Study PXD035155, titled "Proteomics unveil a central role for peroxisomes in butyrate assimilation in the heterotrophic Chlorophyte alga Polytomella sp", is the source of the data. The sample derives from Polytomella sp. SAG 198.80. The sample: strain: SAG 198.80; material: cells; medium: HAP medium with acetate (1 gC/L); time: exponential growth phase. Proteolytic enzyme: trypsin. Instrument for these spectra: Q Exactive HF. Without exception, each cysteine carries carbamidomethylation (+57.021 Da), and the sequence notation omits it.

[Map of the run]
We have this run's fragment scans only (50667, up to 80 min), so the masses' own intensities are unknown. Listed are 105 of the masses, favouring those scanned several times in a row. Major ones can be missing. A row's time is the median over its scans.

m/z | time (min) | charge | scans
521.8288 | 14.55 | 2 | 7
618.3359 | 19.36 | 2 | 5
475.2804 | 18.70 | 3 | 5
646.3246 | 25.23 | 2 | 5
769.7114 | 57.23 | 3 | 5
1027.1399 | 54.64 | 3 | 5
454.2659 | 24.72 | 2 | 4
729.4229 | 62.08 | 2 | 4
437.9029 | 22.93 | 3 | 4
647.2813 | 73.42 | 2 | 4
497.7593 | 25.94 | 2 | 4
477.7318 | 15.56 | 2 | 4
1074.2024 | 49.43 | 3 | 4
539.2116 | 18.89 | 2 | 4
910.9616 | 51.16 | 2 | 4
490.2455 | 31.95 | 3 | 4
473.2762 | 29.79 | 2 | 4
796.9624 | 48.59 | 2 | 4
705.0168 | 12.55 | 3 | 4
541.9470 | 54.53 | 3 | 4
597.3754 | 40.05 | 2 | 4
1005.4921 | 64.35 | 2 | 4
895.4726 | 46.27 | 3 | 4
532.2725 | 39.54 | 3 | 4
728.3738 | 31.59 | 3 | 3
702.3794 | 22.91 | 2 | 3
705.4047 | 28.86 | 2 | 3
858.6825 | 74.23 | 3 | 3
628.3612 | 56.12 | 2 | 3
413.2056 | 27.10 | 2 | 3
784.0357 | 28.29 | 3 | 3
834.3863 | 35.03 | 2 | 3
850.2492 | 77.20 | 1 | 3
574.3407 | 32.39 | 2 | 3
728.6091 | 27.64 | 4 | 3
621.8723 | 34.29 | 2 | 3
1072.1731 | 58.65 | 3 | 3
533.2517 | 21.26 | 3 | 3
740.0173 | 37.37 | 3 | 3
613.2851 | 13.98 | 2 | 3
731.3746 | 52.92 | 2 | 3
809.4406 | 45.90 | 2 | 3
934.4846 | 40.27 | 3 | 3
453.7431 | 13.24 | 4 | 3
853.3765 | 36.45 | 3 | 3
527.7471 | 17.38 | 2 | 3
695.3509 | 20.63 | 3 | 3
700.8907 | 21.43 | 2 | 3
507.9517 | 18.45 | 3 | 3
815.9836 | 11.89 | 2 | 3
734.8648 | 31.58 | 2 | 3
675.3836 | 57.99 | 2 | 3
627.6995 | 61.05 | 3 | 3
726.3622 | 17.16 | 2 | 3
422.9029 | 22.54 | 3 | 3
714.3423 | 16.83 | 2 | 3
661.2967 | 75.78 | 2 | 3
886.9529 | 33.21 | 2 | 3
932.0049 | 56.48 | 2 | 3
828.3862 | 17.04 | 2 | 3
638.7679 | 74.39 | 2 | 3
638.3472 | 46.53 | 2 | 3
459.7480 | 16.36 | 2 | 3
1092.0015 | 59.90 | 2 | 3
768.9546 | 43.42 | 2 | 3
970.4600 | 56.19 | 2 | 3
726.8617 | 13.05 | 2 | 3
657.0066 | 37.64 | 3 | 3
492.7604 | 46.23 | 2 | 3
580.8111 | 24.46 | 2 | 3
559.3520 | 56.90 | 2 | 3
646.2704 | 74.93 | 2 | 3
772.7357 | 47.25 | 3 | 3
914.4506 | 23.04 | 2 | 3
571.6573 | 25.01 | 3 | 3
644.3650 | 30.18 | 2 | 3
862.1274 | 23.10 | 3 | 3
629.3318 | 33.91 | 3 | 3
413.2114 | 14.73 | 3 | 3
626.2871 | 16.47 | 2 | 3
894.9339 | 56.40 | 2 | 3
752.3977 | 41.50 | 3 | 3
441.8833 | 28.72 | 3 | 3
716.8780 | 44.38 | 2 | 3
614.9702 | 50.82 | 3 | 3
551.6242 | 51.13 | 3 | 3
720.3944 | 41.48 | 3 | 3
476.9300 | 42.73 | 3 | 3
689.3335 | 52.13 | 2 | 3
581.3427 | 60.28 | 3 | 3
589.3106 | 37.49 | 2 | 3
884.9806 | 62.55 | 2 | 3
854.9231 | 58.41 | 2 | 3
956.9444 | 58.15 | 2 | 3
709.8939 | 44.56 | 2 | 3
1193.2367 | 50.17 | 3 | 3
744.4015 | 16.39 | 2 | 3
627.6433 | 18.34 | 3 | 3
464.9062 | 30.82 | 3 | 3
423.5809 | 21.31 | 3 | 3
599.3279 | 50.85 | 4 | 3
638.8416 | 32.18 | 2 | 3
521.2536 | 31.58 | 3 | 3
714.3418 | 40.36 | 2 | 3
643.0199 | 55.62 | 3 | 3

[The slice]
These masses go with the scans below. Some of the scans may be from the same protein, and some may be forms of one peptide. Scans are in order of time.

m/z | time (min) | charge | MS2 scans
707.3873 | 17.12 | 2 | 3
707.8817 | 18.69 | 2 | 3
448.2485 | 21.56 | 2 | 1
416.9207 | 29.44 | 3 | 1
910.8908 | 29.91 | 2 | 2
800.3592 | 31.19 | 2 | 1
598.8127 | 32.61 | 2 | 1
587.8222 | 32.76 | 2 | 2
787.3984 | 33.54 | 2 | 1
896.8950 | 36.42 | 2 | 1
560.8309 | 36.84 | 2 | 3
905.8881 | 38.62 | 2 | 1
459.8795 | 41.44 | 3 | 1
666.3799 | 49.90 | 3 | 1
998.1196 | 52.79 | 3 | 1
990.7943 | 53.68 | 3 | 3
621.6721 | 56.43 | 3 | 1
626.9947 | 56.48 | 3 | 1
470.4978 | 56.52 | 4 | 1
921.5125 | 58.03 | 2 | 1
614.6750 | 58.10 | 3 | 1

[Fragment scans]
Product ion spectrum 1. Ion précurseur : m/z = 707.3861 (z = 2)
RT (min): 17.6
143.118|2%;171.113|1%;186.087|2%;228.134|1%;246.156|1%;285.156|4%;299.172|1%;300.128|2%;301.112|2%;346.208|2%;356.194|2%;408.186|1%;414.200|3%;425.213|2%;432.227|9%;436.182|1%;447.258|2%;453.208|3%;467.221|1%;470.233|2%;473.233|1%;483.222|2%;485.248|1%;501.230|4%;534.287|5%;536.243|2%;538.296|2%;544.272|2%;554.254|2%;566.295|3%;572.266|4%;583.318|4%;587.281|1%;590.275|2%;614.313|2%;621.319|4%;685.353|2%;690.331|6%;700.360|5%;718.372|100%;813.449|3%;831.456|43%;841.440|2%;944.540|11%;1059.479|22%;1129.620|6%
Rank 1: AVNANIIPSSTGAAK [confident]
Explained peaks: {"718.372": "y8", "831.456": "y9", "944.540": "y10", "1129.620": "y12", "700.360": "y8-18", "534.287": "y6", "621.319": "y7", "285.156": "b3", "501.230": "int PSSTGA", "583.318": "b6", "566.295": "b6-17", "453.208": "b5-17", "813.449": "y9-18", "447.258": "y5", "346.208": "y4", "470.233": "b5", "300.128": "int NAN", "143.118": "a2", "356.194": "b4", "186.087": "int NA", "171.113": "b2", "228.134": "int NI", "299.172": "int ANI"}

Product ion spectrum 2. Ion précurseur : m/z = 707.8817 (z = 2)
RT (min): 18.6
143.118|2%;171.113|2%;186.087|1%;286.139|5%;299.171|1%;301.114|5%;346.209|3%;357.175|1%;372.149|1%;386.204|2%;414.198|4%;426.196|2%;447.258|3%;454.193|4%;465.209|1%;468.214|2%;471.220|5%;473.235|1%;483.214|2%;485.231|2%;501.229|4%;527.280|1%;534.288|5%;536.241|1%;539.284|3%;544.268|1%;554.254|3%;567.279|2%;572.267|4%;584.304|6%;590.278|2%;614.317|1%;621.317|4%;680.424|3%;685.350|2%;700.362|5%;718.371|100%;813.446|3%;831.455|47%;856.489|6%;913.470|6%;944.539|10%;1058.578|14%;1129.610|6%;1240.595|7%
Compared with scan 1, this peptide measures about 0.99 Da heavier. Recurring here: that scan's y4, y5, y6, y7, y8, y9, y10 and y12. Shifted by that mass: scan 1's b3 to 286.139, b4 to 357.175, b5 to 471.220, b6 to 584.304.
Rank 1: AVN[Deamidated]ANIIPSSTGAAK [confident]
Explained peaks: {"718.371": "y8", "831.455": "y9", "1058.578": "y11", "944.539": "y10", "584.304": "b6", "1129.610": "y12", "700.362": "y8-18", "534.288": "y6", "286.139": "b3", "471.220": "b5", "301.114": "int N[Deamidated]AN", "501.229": "int PSSTGA", "621.317": "y7", "414.198": "int N[Deamidated]ANI", "454.193": "b5-17", "447.258": "y5", "813.446": "y9-18", "346.209": "y4", "567.279": "b6-17", "143.118": "a2", "171.113": "b2", "614.317": "y13-17^2", "299.171": "int ANI", "357.175": "b4", "186.087": "int AN"}

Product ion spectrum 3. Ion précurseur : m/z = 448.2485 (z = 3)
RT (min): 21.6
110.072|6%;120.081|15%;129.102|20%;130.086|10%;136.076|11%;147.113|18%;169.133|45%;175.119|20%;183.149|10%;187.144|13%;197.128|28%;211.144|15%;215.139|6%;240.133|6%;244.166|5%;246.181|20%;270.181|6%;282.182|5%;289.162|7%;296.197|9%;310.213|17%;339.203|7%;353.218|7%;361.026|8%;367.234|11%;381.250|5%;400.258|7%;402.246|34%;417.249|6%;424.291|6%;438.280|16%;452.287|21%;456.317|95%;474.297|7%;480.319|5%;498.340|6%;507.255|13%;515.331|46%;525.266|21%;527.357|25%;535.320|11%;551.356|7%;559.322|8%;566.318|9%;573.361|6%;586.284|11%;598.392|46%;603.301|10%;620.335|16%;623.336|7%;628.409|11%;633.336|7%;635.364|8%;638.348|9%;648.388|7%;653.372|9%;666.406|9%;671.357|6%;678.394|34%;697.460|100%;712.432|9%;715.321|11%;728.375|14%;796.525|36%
Rank 1: KNDVEEIIINR [probable]
Explained peaks: {"515.331": "y4", "402.246": "y3", "175.119": "y1", "715.321": "b6", "586.284": "b5", "628.409": "y5", "289.162": "y2"}

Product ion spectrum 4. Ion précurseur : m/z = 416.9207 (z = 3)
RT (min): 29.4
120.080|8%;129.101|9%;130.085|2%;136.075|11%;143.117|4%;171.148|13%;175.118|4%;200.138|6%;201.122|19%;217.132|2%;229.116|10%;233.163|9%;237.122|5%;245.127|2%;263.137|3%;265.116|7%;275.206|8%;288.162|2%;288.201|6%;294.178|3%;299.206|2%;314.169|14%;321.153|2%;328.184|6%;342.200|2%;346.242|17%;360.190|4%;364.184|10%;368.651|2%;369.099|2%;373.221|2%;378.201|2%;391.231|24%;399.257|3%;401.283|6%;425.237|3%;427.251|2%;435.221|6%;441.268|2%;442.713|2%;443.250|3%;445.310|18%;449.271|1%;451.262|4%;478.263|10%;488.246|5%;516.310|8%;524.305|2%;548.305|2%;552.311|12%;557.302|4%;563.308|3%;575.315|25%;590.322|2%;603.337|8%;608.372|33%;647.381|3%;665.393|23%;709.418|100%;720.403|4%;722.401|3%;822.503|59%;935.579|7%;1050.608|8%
Rank 1: VVDLITYVAKK [confident]
Explained peaks: {"709.418": "y6", "822.503": "y7", "608.372": "y5", "201.122": "int DL-28", "445.310": "y4", "346.242": "y3", "314.169": "b3", "171.148": "a2", "136.075": "Imm-Y", "364.184": "int TYV", "229.116": "int DL", "129.101": "y1-18", "275.206": "y2", "1050.608": "y9", "935.579": "y8", "265.116": "int TY", "200.138": "int AK", "435.221": "int TYVA", "328.184": "int VDL", "237.122": "int TY-28", "360.190": "int ITY-18", "443.250": "int DLIT", "399.257": "a4", "263.137": "int YV", "427.251": "b4", "441.268": "int VDLI", "378.201": "int ITY", "342.200": "int DLI", "130.085": "y1-17", "299.206": "int VAK"}

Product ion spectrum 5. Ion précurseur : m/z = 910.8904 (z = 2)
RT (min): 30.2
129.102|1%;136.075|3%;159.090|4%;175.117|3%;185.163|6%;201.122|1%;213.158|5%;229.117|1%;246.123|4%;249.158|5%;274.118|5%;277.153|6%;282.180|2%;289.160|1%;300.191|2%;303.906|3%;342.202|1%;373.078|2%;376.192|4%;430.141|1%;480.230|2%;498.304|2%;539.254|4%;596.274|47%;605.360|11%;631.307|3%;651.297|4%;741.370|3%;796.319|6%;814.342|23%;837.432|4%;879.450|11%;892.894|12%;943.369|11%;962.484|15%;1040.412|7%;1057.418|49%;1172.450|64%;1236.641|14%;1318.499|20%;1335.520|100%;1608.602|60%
Rank 1: LVSWYDNEW[Dioxidation]GYSNR [probable]
Explained peaks: {"1335.520": "y10", "1172.450": "y9", "1057.418": "y8", "596.274": "y5", "814.342": "y6", "1318.499": "y10-17", "185.163": "a2", "274.118": "int SW", "213.158": "b2", "539.254": "y4", "159.090": "Imm-W", "376.192": "y3", "246.123": "int SW-28", "136.075": "Imm-Y", "175.117": "y1", "300.191": "b3", "282.180": "b3-18", "289.160": "y2"}

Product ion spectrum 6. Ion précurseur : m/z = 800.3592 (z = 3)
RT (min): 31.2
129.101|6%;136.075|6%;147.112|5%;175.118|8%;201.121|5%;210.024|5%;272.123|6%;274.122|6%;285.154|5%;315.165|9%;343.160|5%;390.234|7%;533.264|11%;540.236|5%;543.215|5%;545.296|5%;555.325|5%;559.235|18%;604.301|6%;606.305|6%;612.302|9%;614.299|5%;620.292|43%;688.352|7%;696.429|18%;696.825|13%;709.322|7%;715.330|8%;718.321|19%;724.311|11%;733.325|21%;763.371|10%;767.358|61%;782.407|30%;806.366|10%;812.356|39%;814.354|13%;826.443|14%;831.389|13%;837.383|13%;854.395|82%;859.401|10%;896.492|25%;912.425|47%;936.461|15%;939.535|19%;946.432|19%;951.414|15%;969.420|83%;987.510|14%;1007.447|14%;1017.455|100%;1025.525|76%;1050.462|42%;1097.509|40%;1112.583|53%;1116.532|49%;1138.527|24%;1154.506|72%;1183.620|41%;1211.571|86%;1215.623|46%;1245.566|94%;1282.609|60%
Rank 1: ADLSMLRDDVEGQDSFSTQER [confident]
Explained peaks: {"1017.455": "b9", "1245.566": "b11", "969.420": "y8", "854.395": "y7", "1154.506": "y10", "767.358": "y6", "1116.532": "b10", "620.292": "y5", "1050.462": "y18^2", "951.414": "y8-18", "533.264": "y4", "175.118": "y1", "540.236": "y9-18^2", "201.121": "int LS"}

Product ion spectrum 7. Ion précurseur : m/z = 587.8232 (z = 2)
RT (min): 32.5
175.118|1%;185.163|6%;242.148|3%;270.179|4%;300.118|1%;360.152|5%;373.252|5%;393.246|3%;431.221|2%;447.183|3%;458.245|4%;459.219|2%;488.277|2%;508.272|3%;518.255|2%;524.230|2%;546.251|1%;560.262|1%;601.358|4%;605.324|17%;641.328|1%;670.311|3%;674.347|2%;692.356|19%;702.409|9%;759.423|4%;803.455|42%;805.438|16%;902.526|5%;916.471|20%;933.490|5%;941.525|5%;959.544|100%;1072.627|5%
Rank 1: AGIQLSPDFVK [confident]
Explained peaks: {"916.471": "y8-17", "692.356": "y6", "605.324": "y5", "805.438": "y7", "933.490": "y8", "360.152": "int PDF", "458.245": "y8-18^2", "393.246": "y3", "242.148": "b3", "447.183": "int SPDF", "508.272": "y4", "459.219": "int PDFV", "674.347": "y6-18", "300.118": "int SPD"}

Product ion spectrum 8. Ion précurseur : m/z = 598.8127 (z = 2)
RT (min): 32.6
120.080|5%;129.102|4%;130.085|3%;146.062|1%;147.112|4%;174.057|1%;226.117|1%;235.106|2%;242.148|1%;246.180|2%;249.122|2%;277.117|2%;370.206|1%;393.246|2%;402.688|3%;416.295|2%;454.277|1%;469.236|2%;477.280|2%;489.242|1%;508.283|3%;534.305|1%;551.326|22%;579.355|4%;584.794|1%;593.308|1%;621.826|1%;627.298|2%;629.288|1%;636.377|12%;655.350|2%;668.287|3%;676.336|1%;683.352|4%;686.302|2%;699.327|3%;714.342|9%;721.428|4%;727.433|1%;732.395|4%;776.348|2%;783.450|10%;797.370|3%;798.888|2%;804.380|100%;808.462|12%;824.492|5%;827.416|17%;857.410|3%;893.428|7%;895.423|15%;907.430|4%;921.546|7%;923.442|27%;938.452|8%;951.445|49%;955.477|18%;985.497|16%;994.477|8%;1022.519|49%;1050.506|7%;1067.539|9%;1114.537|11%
Compared with scan 7, the neutral mass is about 21.98 Da heavier. The peaks in common include scan 7's b3 and y3. Shifted by that mass: that scan's y6 to 714.342, y7 to 827.416, y8 to 955.477.
Rank 1: AGIQLSPDFVK with a sodium ion in place of a proton (+21.982 Da) (unlocalised) [probable]
Explained peaks: {"804.380": "b8", "951.445": "b9", "1022.519": "a10", "955.477": "y8", "827.416": "y7", "714.342": "y6", "938.452": "y8-17", "1050.506": "b10", "120.080": "Imm-F", "129.102": "y1-18", "147.112": "y1", "130.085": "y1-17", "393.246": "y3", "469.236": "y8-18^2", "246.180": "y2", "242.148": "b3", "370.206": "b4"}

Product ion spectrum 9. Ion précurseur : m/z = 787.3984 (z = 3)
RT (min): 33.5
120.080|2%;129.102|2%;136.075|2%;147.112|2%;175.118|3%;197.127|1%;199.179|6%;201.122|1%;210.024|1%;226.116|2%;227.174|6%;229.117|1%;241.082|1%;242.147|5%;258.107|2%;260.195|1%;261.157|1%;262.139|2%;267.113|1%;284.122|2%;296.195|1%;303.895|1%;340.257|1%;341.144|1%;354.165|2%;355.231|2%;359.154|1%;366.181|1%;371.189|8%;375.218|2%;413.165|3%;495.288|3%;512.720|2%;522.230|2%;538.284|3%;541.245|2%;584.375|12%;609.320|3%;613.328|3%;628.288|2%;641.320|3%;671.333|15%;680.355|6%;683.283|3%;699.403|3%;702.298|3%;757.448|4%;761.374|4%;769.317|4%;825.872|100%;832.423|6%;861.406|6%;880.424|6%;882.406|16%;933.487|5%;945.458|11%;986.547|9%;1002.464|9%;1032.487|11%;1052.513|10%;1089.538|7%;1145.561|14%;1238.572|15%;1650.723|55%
Rank 1: ILLQELPGEEGEEKDAAYLDK [confident]
Explained peaks: {"825.872": "y15^2", "1650.723": "y15", "882.406": "y16^2", "1238.572": "y11", "1052.513": "y9", "1002.464": "y18-17^2", "371.189": "int LQE", "680.355": "y6", "227.174": "b2", "199.179": "a2", "242.147": "int LQ", "609.320": "y5", "413.165": "int PGEE", "538.284": "y4", "129.102": "y1-18", "258.107": "int QE", "375.218": "y3", "262.139": "y2", "147.112": "y1", "284.122": "int PGE", "136.075": "Imm-Y", "355.231": "int LLQ", "201.122": "int LD-28", "340.257": "b3", "229.117": "int LD"}

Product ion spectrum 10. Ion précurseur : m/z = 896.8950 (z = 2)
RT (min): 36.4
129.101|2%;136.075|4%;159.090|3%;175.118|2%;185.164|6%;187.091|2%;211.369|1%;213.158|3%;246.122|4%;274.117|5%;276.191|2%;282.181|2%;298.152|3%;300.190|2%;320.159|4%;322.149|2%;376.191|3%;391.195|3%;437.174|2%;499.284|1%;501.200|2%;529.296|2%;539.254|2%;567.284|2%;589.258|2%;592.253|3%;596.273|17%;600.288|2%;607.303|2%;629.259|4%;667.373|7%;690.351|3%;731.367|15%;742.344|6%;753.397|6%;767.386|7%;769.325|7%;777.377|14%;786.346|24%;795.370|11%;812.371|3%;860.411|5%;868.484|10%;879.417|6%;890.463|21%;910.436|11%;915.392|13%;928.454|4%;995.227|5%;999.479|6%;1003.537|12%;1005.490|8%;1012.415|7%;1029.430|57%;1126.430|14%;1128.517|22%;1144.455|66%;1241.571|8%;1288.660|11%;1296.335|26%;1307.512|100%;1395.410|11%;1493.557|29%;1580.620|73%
Compared with scan 5, the neutral mass is about 27.99 Da lighter. Shared peaks include that scan's b2, b3, y1, y3, y4 and y5. Shifted by that mass: that scan's y6 to 786.346, y8 to 1029.430, y9 to 1144.455, y10 to 1307.512.
Rank 1: LVSWYDNEW[Trp->Kynurenin]GYSNR [probable]
Explained peaks: {"1307.512": "y10", "1580.620": "y12", "1144.455": "y9", "1029.430": "y8", "786.346": "y6", "596.273": "y5", "915.392": "y7", "769.325": "y6-17", "185.164": "a2", "274.117": "int SW", "246.122": "int SW-28", "136.075": "Imm-Y", "213.158": "b2", "376.191": "y3", "159.090": "Imm-W", "539.254": "y4", "300.190": "b3", "175.118": "y1", "282.181": "b3-18"}

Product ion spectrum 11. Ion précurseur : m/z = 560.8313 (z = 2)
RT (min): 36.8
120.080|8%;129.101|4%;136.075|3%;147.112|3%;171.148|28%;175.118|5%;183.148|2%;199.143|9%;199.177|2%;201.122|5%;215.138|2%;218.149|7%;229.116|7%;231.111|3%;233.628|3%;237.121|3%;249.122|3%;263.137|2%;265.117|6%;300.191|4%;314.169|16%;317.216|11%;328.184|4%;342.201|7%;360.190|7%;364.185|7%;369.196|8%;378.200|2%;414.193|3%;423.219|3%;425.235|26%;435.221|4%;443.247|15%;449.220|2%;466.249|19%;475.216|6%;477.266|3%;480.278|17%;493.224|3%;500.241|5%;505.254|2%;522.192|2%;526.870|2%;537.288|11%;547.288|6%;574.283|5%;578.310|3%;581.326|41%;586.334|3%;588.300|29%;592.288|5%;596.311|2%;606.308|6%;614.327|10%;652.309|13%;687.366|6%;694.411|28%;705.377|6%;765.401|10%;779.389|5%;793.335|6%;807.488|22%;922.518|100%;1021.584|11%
Against scan 4, this peptide measures about 128.09 Da lighter. Recurring here: that scan's b3. Moved by the same mass: scan 4's y2 to 147.112 (y1 here), y3 to 218.149 (y2 here), y4 to 317.216 (y3 here), y5 to 480.278 (y4 here), y6 to 581.326 (y5 here).
Rank 1: VVDLITYVAK [confident]
Explained peaks: {"922.518": "y8", "581.326": "y5", "694.411": "y6", "171.148": "a2", "807.488": "y7", "480.278": "y4", "314.169": "b3", "443.247": "int DLIT", "1021.584": "y9", "317.216": "y3", "199.143": "b2", "218.149": "y2", "342.201": "int DLI", "364.185": "int TYV", "229.116": "int DL", "360.190": "int ITY-18", "265.117": "int TY", "201.122": "y2-17", "300.191": "y3-17", "129.101": "y1-18", "328.184": "int VDL", "435.221": "int TYVA", "136.075": "Imm-Y", "147.112": "y1", "477.266": "int ITYV", "237.121": "int TY-28", "378.200": "int ITY", "215.138": "int IT", "263.137": "int YV"}

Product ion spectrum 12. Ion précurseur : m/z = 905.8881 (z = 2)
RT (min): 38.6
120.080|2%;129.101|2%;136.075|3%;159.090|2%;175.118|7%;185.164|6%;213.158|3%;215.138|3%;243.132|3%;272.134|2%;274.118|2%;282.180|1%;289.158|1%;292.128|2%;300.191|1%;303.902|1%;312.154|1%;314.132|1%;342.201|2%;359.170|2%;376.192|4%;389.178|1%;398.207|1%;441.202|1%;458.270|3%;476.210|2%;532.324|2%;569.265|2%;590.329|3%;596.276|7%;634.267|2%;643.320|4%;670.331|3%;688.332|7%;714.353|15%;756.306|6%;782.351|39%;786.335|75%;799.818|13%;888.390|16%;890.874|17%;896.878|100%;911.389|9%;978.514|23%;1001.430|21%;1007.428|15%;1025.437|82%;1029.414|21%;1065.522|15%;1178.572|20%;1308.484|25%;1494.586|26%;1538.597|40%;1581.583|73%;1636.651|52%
Against scan 5, this peptide measures about 10.00 Da lighter. Recurring here: scan 5's b2, b3, y1, y2, y3 and y5.
Rank 1: LVSWYDNEWGYSNR with a sodium ion in place of a proton (+21.982 Da) (unlocalised) [probable]
Explained peaks: {"896.878": "parent-18^2", "1025.437": "y8", "786.335": "b6", "1581.583": "y12-17", "1636.651": "b13", "782.351": "y6", "1494.586": "y11-17", "1308.484": "y10-17", "1029.414": "b8", "1001.430": "a8", "1007.428": "y8-18", "799.818": "y12^2", "911.389": "y7", "596.276": "y5", "175.118": "y1", "185.164": "a2", "756.306": "y11^2", "376.192": "y3", "213.158": "b2", "136.075": "Imm-Y", "159.090": "Imm-W", "359.170": "y3-17", "274.118": "int SW", "272.134": "y2-17", "300.191": "b3", "289.158": "y2", "282.180": "b3-18"}

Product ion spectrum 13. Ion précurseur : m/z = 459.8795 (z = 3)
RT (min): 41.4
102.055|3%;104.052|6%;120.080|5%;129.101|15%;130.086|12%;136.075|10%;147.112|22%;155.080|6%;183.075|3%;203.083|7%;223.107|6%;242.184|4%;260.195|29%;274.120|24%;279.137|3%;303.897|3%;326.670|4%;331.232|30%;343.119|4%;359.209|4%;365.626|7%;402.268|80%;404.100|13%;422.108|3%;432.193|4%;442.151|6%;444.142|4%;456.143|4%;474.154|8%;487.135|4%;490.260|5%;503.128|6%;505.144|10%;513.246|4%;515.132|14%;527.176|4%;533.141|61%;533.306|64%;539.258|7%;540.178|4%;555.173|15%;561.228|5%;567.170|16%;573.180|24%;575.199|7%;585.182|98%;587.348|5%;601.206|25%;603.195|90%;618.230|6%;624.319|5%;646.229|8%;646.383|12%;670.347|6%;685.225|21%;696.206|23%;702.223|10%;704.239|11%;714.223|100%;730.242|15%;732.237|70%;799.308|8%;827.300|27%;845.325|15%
Rank 1: QASYEEIMAALK + an aluminium ion in place of three protons (+23.958 Da) (site open) [probable]
Explained peaks: {"714.223": "b6-18", "585.182": "b5-18", "603.195": "b5", "402.268": "y4", "732.237": "b6", "533.306": "y5", "533.141": "int SYE[Cation:Al]E", "331.232": "y3", "260.195": "y2", "274.120": "int MAA", "147.112": "y1", "129.101": "y1-18", "845.325": "b7", "404.100": "int SYE[Cation:Al]", "130.086": "y1-17", "704.239": "a6", "136.075": "Imm-Y", "575.199": "a5", "203.083": "int MA", "104.052": "Imm-M", "242.184": "y2-18", "102.055": "Imm-E", "183.075": "b2-17"}

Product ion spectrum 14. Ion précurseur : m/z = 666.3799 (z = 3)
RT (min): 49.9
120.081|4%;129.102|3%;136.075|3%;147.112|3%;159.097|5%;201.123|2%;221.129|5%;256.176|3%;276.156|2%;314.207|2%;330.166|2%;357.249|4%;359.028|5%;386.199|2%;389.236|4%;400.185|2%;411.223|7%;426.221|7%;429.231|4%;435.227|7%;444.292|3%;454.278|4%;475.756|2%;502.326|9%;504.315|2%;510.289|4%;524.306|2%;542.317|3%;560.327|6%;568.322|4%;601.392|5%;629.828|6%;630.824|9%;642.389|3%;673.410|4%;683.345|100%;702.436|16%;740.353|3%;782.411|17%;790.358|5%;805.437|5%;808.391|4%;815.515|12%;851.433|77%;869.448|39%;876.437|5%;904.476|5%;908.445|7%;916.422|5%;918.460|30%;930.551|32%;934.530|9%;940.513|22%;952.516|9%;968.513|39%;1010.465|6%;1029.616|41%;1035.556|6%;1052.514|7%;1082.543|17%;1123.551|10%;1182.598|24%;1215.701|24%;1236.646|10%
Rank 1: RVPTNDVSVVDLTVLLEK [confident]
Explained peaks: {"683.345": "b6", "851.433": "b8-18", "1029.616": "y9", "869.448": "b8", "968.513": "b9", "930.551": "y8", "1182.598": "b11", "1215.701": "y11", "940.513": "a9", "782.411": "b7", "702.436": "y6", "815.515": "y7", "502.326": "y4", "435.227": "b8^2", "426.221": "b8-18^2", "601.392": "y5", "568.322": "b5", "429.231": "int VDLT", "454.278": "b4", "389.236": "y3", "120.081": "b2-17^2", "256.176": "b2", "129.102": "y1-18", "147.112": "y1", "276.156": "y2", "201.123": "int TV", "314.207": "int LTV", "475.756": "b9-18^2", "330.166": "int DLT"}

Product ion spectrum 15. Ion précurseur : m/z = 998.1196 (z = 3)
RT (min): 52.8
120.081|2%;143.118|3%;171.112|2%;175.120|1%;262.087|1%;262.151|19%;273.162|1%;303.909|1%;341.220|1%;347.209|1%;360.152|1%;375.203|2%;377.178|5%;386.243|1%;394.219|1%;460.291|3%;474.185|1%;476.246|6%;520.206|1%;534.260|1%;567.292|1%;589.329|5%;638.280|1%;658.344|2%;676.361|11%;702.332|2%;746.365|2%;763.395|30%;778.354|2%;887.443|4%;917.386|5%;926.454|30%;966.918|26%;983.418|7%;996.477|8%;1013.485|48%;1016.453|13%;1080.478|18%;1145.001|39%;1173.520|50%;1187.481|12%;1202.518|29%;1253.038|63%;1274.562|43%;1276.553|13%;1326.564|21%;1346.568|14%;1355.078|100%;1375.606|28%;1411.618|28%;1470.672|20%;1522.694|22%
Rank 1: GILGFTDEQVVSSDFTTCSYSSIVDSR, carrying a sodium ion in place of a proton (+21.982 Da) at an undetermined site [probable]
Explained peaks: {"1355.078": "y24^2", "1253.038": "y22^2", "1173.520": "y10", "1013.485": "y9", "1274.562": "y11", "1145.001": "y20^2", "926.454": "y8", "763.395": "y7", "1202.518": "y21^2", "1411.618": "y25^2", "1375.606": "y12", "966.918": "y17^2", "1522.694": "y13", "1326.564": "y23^2", "1470.672": "b14", "262.151": "y2", "1080.478": "y19^2", "1346.568": "y24-17^2", "1016.453": "y18^2", "676.361": "y6", "996.477": "y9-17", "476.246": "y4", "917.386": "y16^2", "589.329": "b6", "377.178": "y3", "143.118": "a2", "171.112": "b2", "120.081": "Imm-F", "746.365": "y7-17", "658.344": "y6-18", "341.220": "b4", "474.185": "int TDEQ", "175.120": "y1", "262.087": "int TC", "360.152": "y3-17"}

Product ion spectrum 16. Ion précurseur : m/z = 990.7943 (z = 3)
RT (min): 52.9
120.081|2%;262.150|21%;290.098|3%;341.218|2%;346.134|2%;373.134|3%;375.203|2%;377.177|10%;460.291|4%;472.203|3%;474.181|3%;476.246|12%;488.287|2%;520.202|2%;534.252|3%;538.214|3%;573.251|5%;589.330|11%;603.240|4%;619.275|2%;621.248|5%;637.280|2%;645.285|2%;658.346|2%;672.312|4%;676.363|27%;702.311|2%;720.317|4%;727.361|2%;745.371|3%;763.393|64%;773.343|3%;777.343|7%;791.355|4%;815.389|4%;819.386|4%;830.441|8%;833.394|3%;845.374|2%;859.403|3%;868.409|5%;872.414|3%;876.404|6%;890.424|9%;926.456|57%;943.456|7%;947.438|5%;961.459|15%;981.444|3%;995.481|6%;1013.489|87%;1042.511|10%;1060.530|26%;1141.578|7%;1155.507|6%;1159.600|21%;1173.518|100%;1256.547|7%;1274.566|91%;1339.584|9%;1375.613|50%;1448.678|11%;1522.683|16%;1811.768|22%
Against scan 15, the neutral mass is about 21.98 Da lighter. Recurring here: that scan's y6, y7, y8, y9, y10, y11, y12 and y13. Shifted by that mass: that scan's b14 to 1448.678.
Rank 1: GILGFTDEQVVSSDFTTCSYSSIVDSR [confident]
Explained peaks: {"1173.518": "y10", "1274.566": "y11", "1013.489": "y9", "763.393": "y7", "926.456": "y8", "1375.613": "y12", "676.363": "y6", "1060.530": "b10", "1811.768": "y16", "1159.600": "b11", "262.150": "y2", "1522.683": "y13", "961.459": "b9", "476.246": "y4", "589.330": "b6", "1448.678": "b14", "1042.511": "b10-18", "377.177": "y3", "1141.578": "b11-18", "943.456": "b9-18", "1256.547": "y11-18", "1155.507": "y10-18", "995.481": "y9-18", "460.291": "a5", "815.389": "b8-18", "474.181": "int TDEQ", "472.203": "int DEQV", "373.134": "int DEQ", "290.098": "int SSD", "120.081": "Imm-F", "658.346": "y6-18", "488.287": "b5", "341.218": "b4"}

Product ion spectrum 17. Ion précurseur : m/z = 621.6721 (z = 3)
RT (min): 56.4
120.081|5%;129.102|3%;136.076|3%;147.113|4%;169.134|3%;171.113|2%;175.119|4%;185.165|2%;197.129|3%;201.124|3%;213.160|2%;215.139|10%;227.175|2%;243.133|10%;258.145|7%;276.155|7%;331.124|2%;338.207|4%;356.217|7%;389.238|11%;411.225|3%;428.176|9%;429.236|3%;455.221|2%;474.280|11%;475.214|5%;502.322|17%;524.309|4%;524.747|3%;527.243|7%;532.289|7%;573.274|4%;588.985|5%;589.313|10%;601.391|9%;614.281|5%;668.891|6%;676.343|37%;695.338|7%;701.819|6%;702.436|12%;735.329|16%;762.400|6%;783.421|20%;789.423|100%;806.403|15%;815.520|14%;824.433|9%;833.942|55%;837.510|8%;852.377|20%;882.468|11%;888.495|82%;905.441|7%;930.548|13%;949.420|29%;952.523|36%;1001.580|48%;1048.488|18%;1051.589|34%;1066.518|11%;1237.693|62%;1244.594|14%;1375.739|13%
Against scan 14, the neutral mass is about 134.12 Da lighter. Shared peaks include scan 14's y1, y2, y3, y4, y5, y6 and y7. Moved by the same mass: that scan's b11 to 1048.488 (b10 here).
Rank 1: VPTNDVSVVDLTVLLEK with a sodium ion in place of a proton (+21.982 Da) (unlocalised) [probable]
Explained peaks: {"1237.693": "y11", "833.942": "y15^2", "952.523": "y8", "1051.589": "y9", "783.421": "y14^2", "1048.488": "b10", "502.322": "y4", "815.520": "y7", "1244.594": "b12-18", "702.436": "y6", "389.238": "y3", "882.468": "y16^2", "428.176": "int PTND", "601.391": "y5", "258.145": "y2-18", "527.243": "b5", "276.155": "y2", "356.217": "int LLE", "695.338": "b7-18", "668.891": "y12^2", "147.113": "y1", "338.207": "int LLE-18", "129.102": "y1-18", "197.129": "b2", "169.134": "a2", "331.124": "int TND"}

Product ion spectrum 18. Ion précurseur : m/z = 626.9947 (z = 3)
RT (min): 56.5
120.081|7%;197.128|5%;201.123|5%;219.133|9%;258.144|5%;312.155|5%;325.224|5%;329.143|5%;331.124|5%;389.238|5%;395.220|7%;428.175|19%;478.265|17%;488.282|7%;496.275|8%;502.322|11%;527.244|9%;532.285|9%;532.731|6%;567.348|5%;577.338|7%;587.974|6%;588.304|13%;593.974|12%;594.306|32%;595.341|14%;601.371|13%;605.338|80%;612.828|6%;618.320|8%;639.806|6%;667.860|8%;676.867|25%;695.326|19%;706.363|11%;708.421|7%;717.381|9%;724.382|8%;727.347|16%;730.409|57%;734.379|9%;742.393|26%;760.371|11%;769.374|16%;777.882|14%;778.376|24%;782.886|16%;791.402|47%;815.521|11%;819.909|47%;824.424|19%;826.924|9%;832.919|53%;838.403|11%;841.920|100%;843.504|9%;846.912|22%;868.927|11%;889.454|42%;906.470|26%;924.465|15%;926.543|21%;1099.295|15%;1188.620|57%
Rank 1: VPTNDVSVVDLTVLLEK with a potassium ion in place of a proton (+37.956 Da) (unlocalised) [possible]
Explained peaks: {"832.919": "y15-18^2", "791.402": "y14^2", "676.867": "y12^2", "695.326": "b7-18", "428.175": "int PTND", "782.886": "y14-17^2", "593.974": "y16^3", "815.521": "y7", "502.322": "y4", "527.244": "b5", "734.379": "y13^2", "389.238": "y3", "331.124": "int TND", "197.128": "b2", "258.144": "y2-18", "329.143": "int NDV"}

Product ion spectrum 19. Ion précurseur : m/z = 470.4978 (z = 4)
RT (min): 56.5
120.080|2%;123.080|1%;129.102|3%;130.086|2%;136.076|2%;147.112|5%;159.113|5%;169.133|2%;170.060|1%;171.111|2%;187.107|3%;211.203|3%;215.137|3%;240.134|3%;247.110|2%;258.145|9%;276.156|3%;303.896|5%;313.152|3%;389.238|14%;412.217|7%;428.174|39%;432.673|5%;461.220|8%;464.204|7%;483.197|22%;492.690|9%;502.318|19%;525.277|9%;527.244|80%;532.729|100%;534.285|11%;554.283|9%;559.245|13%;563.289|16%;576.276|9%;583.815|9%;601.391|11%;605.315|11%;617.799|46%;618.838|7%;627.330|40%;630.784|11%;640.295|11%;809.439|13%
Against scan 17, the neutral mass is about 15.97 Da heavier. Shared peaks include that scan's b5, y1, y2, y3, y4 and y5.
Rank 1: VPTNDVSVVDLTVLLEK + a potassium ion in place of a proton (+37.956 Da) (site open) [probable]
Explained peaks: {"527.244": "b5", "627.330": "y11^2", "428.174": "int PTND", "502.318": "y4", "389.238": "y3", "601.391": "y5", "534.285": "y9^2", "583.815": "y10^2", "525.277": "y9-18^2", "258.145": "y2-18", "412.217": "b4", "147.112": "y1", "129.102": "y1-18", "276.156": "y2", "313.152": "int PTN", "169.133": "a2", "130.086": "y1-17"}

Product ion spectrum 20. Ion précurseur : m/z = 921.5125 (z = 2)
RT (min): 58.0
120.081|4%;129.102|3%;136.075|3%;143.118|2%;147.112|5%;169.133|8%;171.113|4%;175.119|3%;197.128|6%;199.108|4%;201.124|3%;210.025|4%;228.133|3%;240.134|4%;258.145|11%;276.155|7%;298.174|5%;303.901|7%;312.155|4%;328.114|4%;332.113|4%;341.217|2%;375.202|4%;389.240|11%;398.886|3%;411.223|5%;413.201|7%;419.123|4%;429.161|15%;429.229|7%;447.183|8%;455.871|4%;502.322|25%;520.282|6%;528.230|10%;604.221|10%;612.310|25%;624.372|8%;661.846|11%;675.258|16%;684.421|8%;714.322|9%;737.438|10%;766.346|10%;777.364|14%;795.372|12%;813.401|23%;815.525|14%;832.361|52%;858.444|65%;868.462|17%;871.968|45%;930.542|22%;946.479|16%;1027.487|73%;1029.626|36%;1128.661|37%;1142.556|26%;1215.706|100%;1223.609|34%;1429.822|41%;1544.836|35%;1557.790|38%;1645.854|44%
Relative to scan 17, the neutral mass is about 20.98 Da lighter. Recurring here: that scan's b2, y1, y2, y3, y4 and y7. Moved by the same mass, divided by the ion's charge: scan 17's b10 to 1027.487, y16^2 to 871.968.
Rank 1: VPTN[Deamidated]DVSVVDLTVLLEK [confident]
Explained peaks: {"1215.706": "y11", "1027.487": "b10", "871.968": "y16^2", "1429.822": "y13", "1029.626": "y9", "1544.836": "y14", "1223.609": "b12-18", "502.322": "y4", "813.401": "b8", "930.542": "y8", "429.161": "int PTN[Deamidated]D", "815.525": "y7", "389.240": "y3", "258.145": "y2-18", "528.230": "b5", "714.322": "b7", "684.421": "y6-18", "169.133": "a2", "413.201": "b4", "276.155": "y2", "197.128": "b2", "147.112": "y1", "298.174": "b3", "171.113": "int PT-28", "199.108": "int PT", "129.102": "y1-18", "201.124": "int TV"}

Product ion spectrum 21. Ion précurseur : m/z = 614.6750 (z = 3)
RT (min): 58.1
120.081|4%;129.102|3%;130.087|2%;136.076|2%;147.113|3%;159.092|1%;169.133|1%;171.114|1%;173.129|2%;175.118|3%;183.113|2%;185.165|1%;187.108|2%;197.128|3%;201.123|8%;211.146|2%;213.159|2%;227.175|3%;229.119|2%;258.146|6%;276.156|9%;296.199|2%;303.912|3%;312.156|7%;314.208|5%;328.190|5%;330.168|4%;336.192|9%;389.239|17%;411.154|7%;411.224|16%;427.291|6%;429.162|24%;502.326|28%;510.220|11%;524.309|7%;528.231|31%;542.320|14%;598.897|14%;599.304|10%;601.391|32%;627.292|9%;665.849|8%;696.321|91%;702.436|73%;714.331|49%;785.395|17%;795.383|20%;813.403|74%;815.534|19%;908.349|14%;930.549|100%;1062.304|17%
Same neutral mass as scan 20, in a different charge state and at about the same time. The peaks in common include that scan's b7, b8, y1, y2, y3, y4, y7 and y8.
Rank 1: VPTN[Deamidated]DVSVVDLTVLLEK [probable]
Explained peaks: {"930.549": "y8", "696.321": "b7-18", "813.403": "b8", "702.436": "y6", "714.331": "b7", "601.391": "y5", "528.231": "b5", "502.326": "y4", "429.162": "int PTN[Deamidated]D", "795.383": "b8-18", "815.534": "y7", "389.239": "y3", "510.220": "b5-18", "599.304": "a6", "627.292": "b6", "276.156": "y2", "201.123": "int TV", "312.156": "int DLT-18", "258.146": "y2-18", "427.291": "int LTVL", "314.208": "int LTV", "330.168": "int DLT", "227.175": "int LL", "147.113": "y1", "129.102": "y1-18", "197.128": "b2", "213.159": "int VL", "173.129": "int TV-28", "296.199": "int LTV-18", "229.119": "int DL", "130.087": "y1-17", "187.108": "int VS", "183.113": "int TV-18", "185.165": "int VL-28", "169.133": "a2"}

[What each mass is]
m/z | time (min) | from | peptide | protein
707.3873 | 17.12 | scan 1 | AVNANIIPSSTGAAK | Glyceraldehyde-3-phosphate dehydrogenase (A0A7S0V1G1)
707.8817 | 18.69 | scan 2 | AVN[Deamidated]ANIIPSSTGAAK | Glyceraldehyde-3-phosphate dehydrogenase (A0A7S0V1G1)
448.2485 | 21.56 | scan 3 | KNDVEEIIINR | Uncharacterized protein (A0A7S0V3V6)
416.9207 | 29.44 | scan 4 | VVDLITYVAKK | Glyceraldehyde-3-phosphate dehydrogenase (A0A7S0V1G1)
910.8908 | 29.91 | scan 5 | LVSWYDNEW[Dioxidation]GYSNR | Glyceraldehyde-3-phosphate dehydrogenase (A0A7S0V1G1)
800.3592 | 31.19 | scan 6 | ADLSMLRDDVEGQDSFSTQER | Uncharacterized protein (A0A7S0V3V6)
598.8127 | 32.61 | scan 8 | AGIQLSPDFVK + a sodium ion in place of a proton (+21.982 Da) (site open) | Glyceraldehyde-3-phosphate dehydrogenase (A0A7S0V1G1)
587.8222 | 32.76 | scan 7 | AGIQLSPDFVK | Glyceraldehyde-3-phosphate dehydrogenase (A0A7S0V1G1)
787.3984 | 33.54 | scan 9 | ILLQELPGEEGEEKDAAYLDK | Uncharacterized protein (A0A7S0V3V6)
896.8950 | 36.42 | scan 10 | LVSWYDNEW[Trp->Kynurenin]GYSNR | Glyceraldehyde-3-phosphate dehydrogenase (A0A7S0V1G1)
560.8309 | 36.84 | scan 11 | VVDLITYVAK | Glyceraldehyde-3-phosphate dehydrogenase (A0A7S0V1G1)
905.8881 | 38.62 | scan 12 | LVSWYDNEWGYSNR plus a sodium ion in place of a proton (+21.982 Da), site not determined | Glyceraldehyde-3-phosphate dehydrogenase (A0A7S0V1G1)
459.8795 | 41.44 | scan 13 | QASYEEIMAALK with an aluminium ion in place of three protons (+23.958 Da); the site is not settled | Glyceraldehyde-3-phosphate dehydrogenase (A0A7S0V1G1)
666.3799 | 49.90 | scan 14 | RVPTNDVSVVDLTVLLEK | Glyceraldehyde-3-phosphate dehydrogenase (A0A7S0V1G1)
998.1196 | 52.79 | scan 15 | GILGFTDEQVVSSDFTTCSYSSIVDSR + a sodium ion in place of a proton (+21.982 Da) (site open) | Glyceraldehyde-3-phosphate dehydrogenase (A0A7S0V1G1)
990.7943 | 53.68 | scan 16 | GILGFTDEQVVSSDFTTCSYSSIVDSR | Glyceraldehyde-3-phosphate dehydrogenase (A0A7S0V1G1)
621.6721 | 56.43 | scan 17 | VPTNDVSVVDLTVLLEK + a sodium ion in place of a proton (+21.982 Da) (site open) | Glyceraldehyde-3-phosphate dehydrogenase (A0A7S0V1G1)
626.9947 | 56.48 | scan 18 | VPTNDVSVVDLTVLLEK with a potassium ion in place of a proton (+37.956 Da); the site is not settled (only a guess) | Glyceraldehyde-3-phosphate dehydrogenase (A0A7S0V1G1), if the peptide is right
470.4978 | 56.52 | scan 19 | VPTNDVSVVDLTVLLEK with a potassium ion in place of a proton (+37.956 Da) (unlocalised) | Glyceraldehyde-3-phosphate dehydrogenase (A0A7S0V1G1)
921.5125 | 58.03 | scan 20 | VPTN[Deamidated]DVSVVDLTVLLEK | Glyceraldehyde-3-phosphate dehydrogenase (A0A7S0V1G1)
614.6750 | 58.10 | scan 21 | VPTN[Deamidated]DVSVVDLTVLLEK | Glyceraldehyde-3-phosphate dehydrogenase (A0A7S0V1G1)

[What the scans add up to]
- Scans 1, 2, 4, 5, 7, 8, 10, 11, 12, 13, 14, 15, 16, 17, 19, 20 and 21: 9 peptides of Glyceraldehyde-3-phosphate dehydrogenase (PPAR00522_LOCUS9514, A0A7S0V1G1, Polytomella parva). These scans cover residues 229-243, 262-291 and 300-362 of its 366 residues. Scan 18 may belong here too.
- Scans 3, 6 and 9: 3 peptides of Uncharacterized protein (PPAR00522_LOCUS12411, A0A7S0V3V6, Polytomella parva). These scans cover residues 42-62, 95-115 and 284-294 of its 536 residues.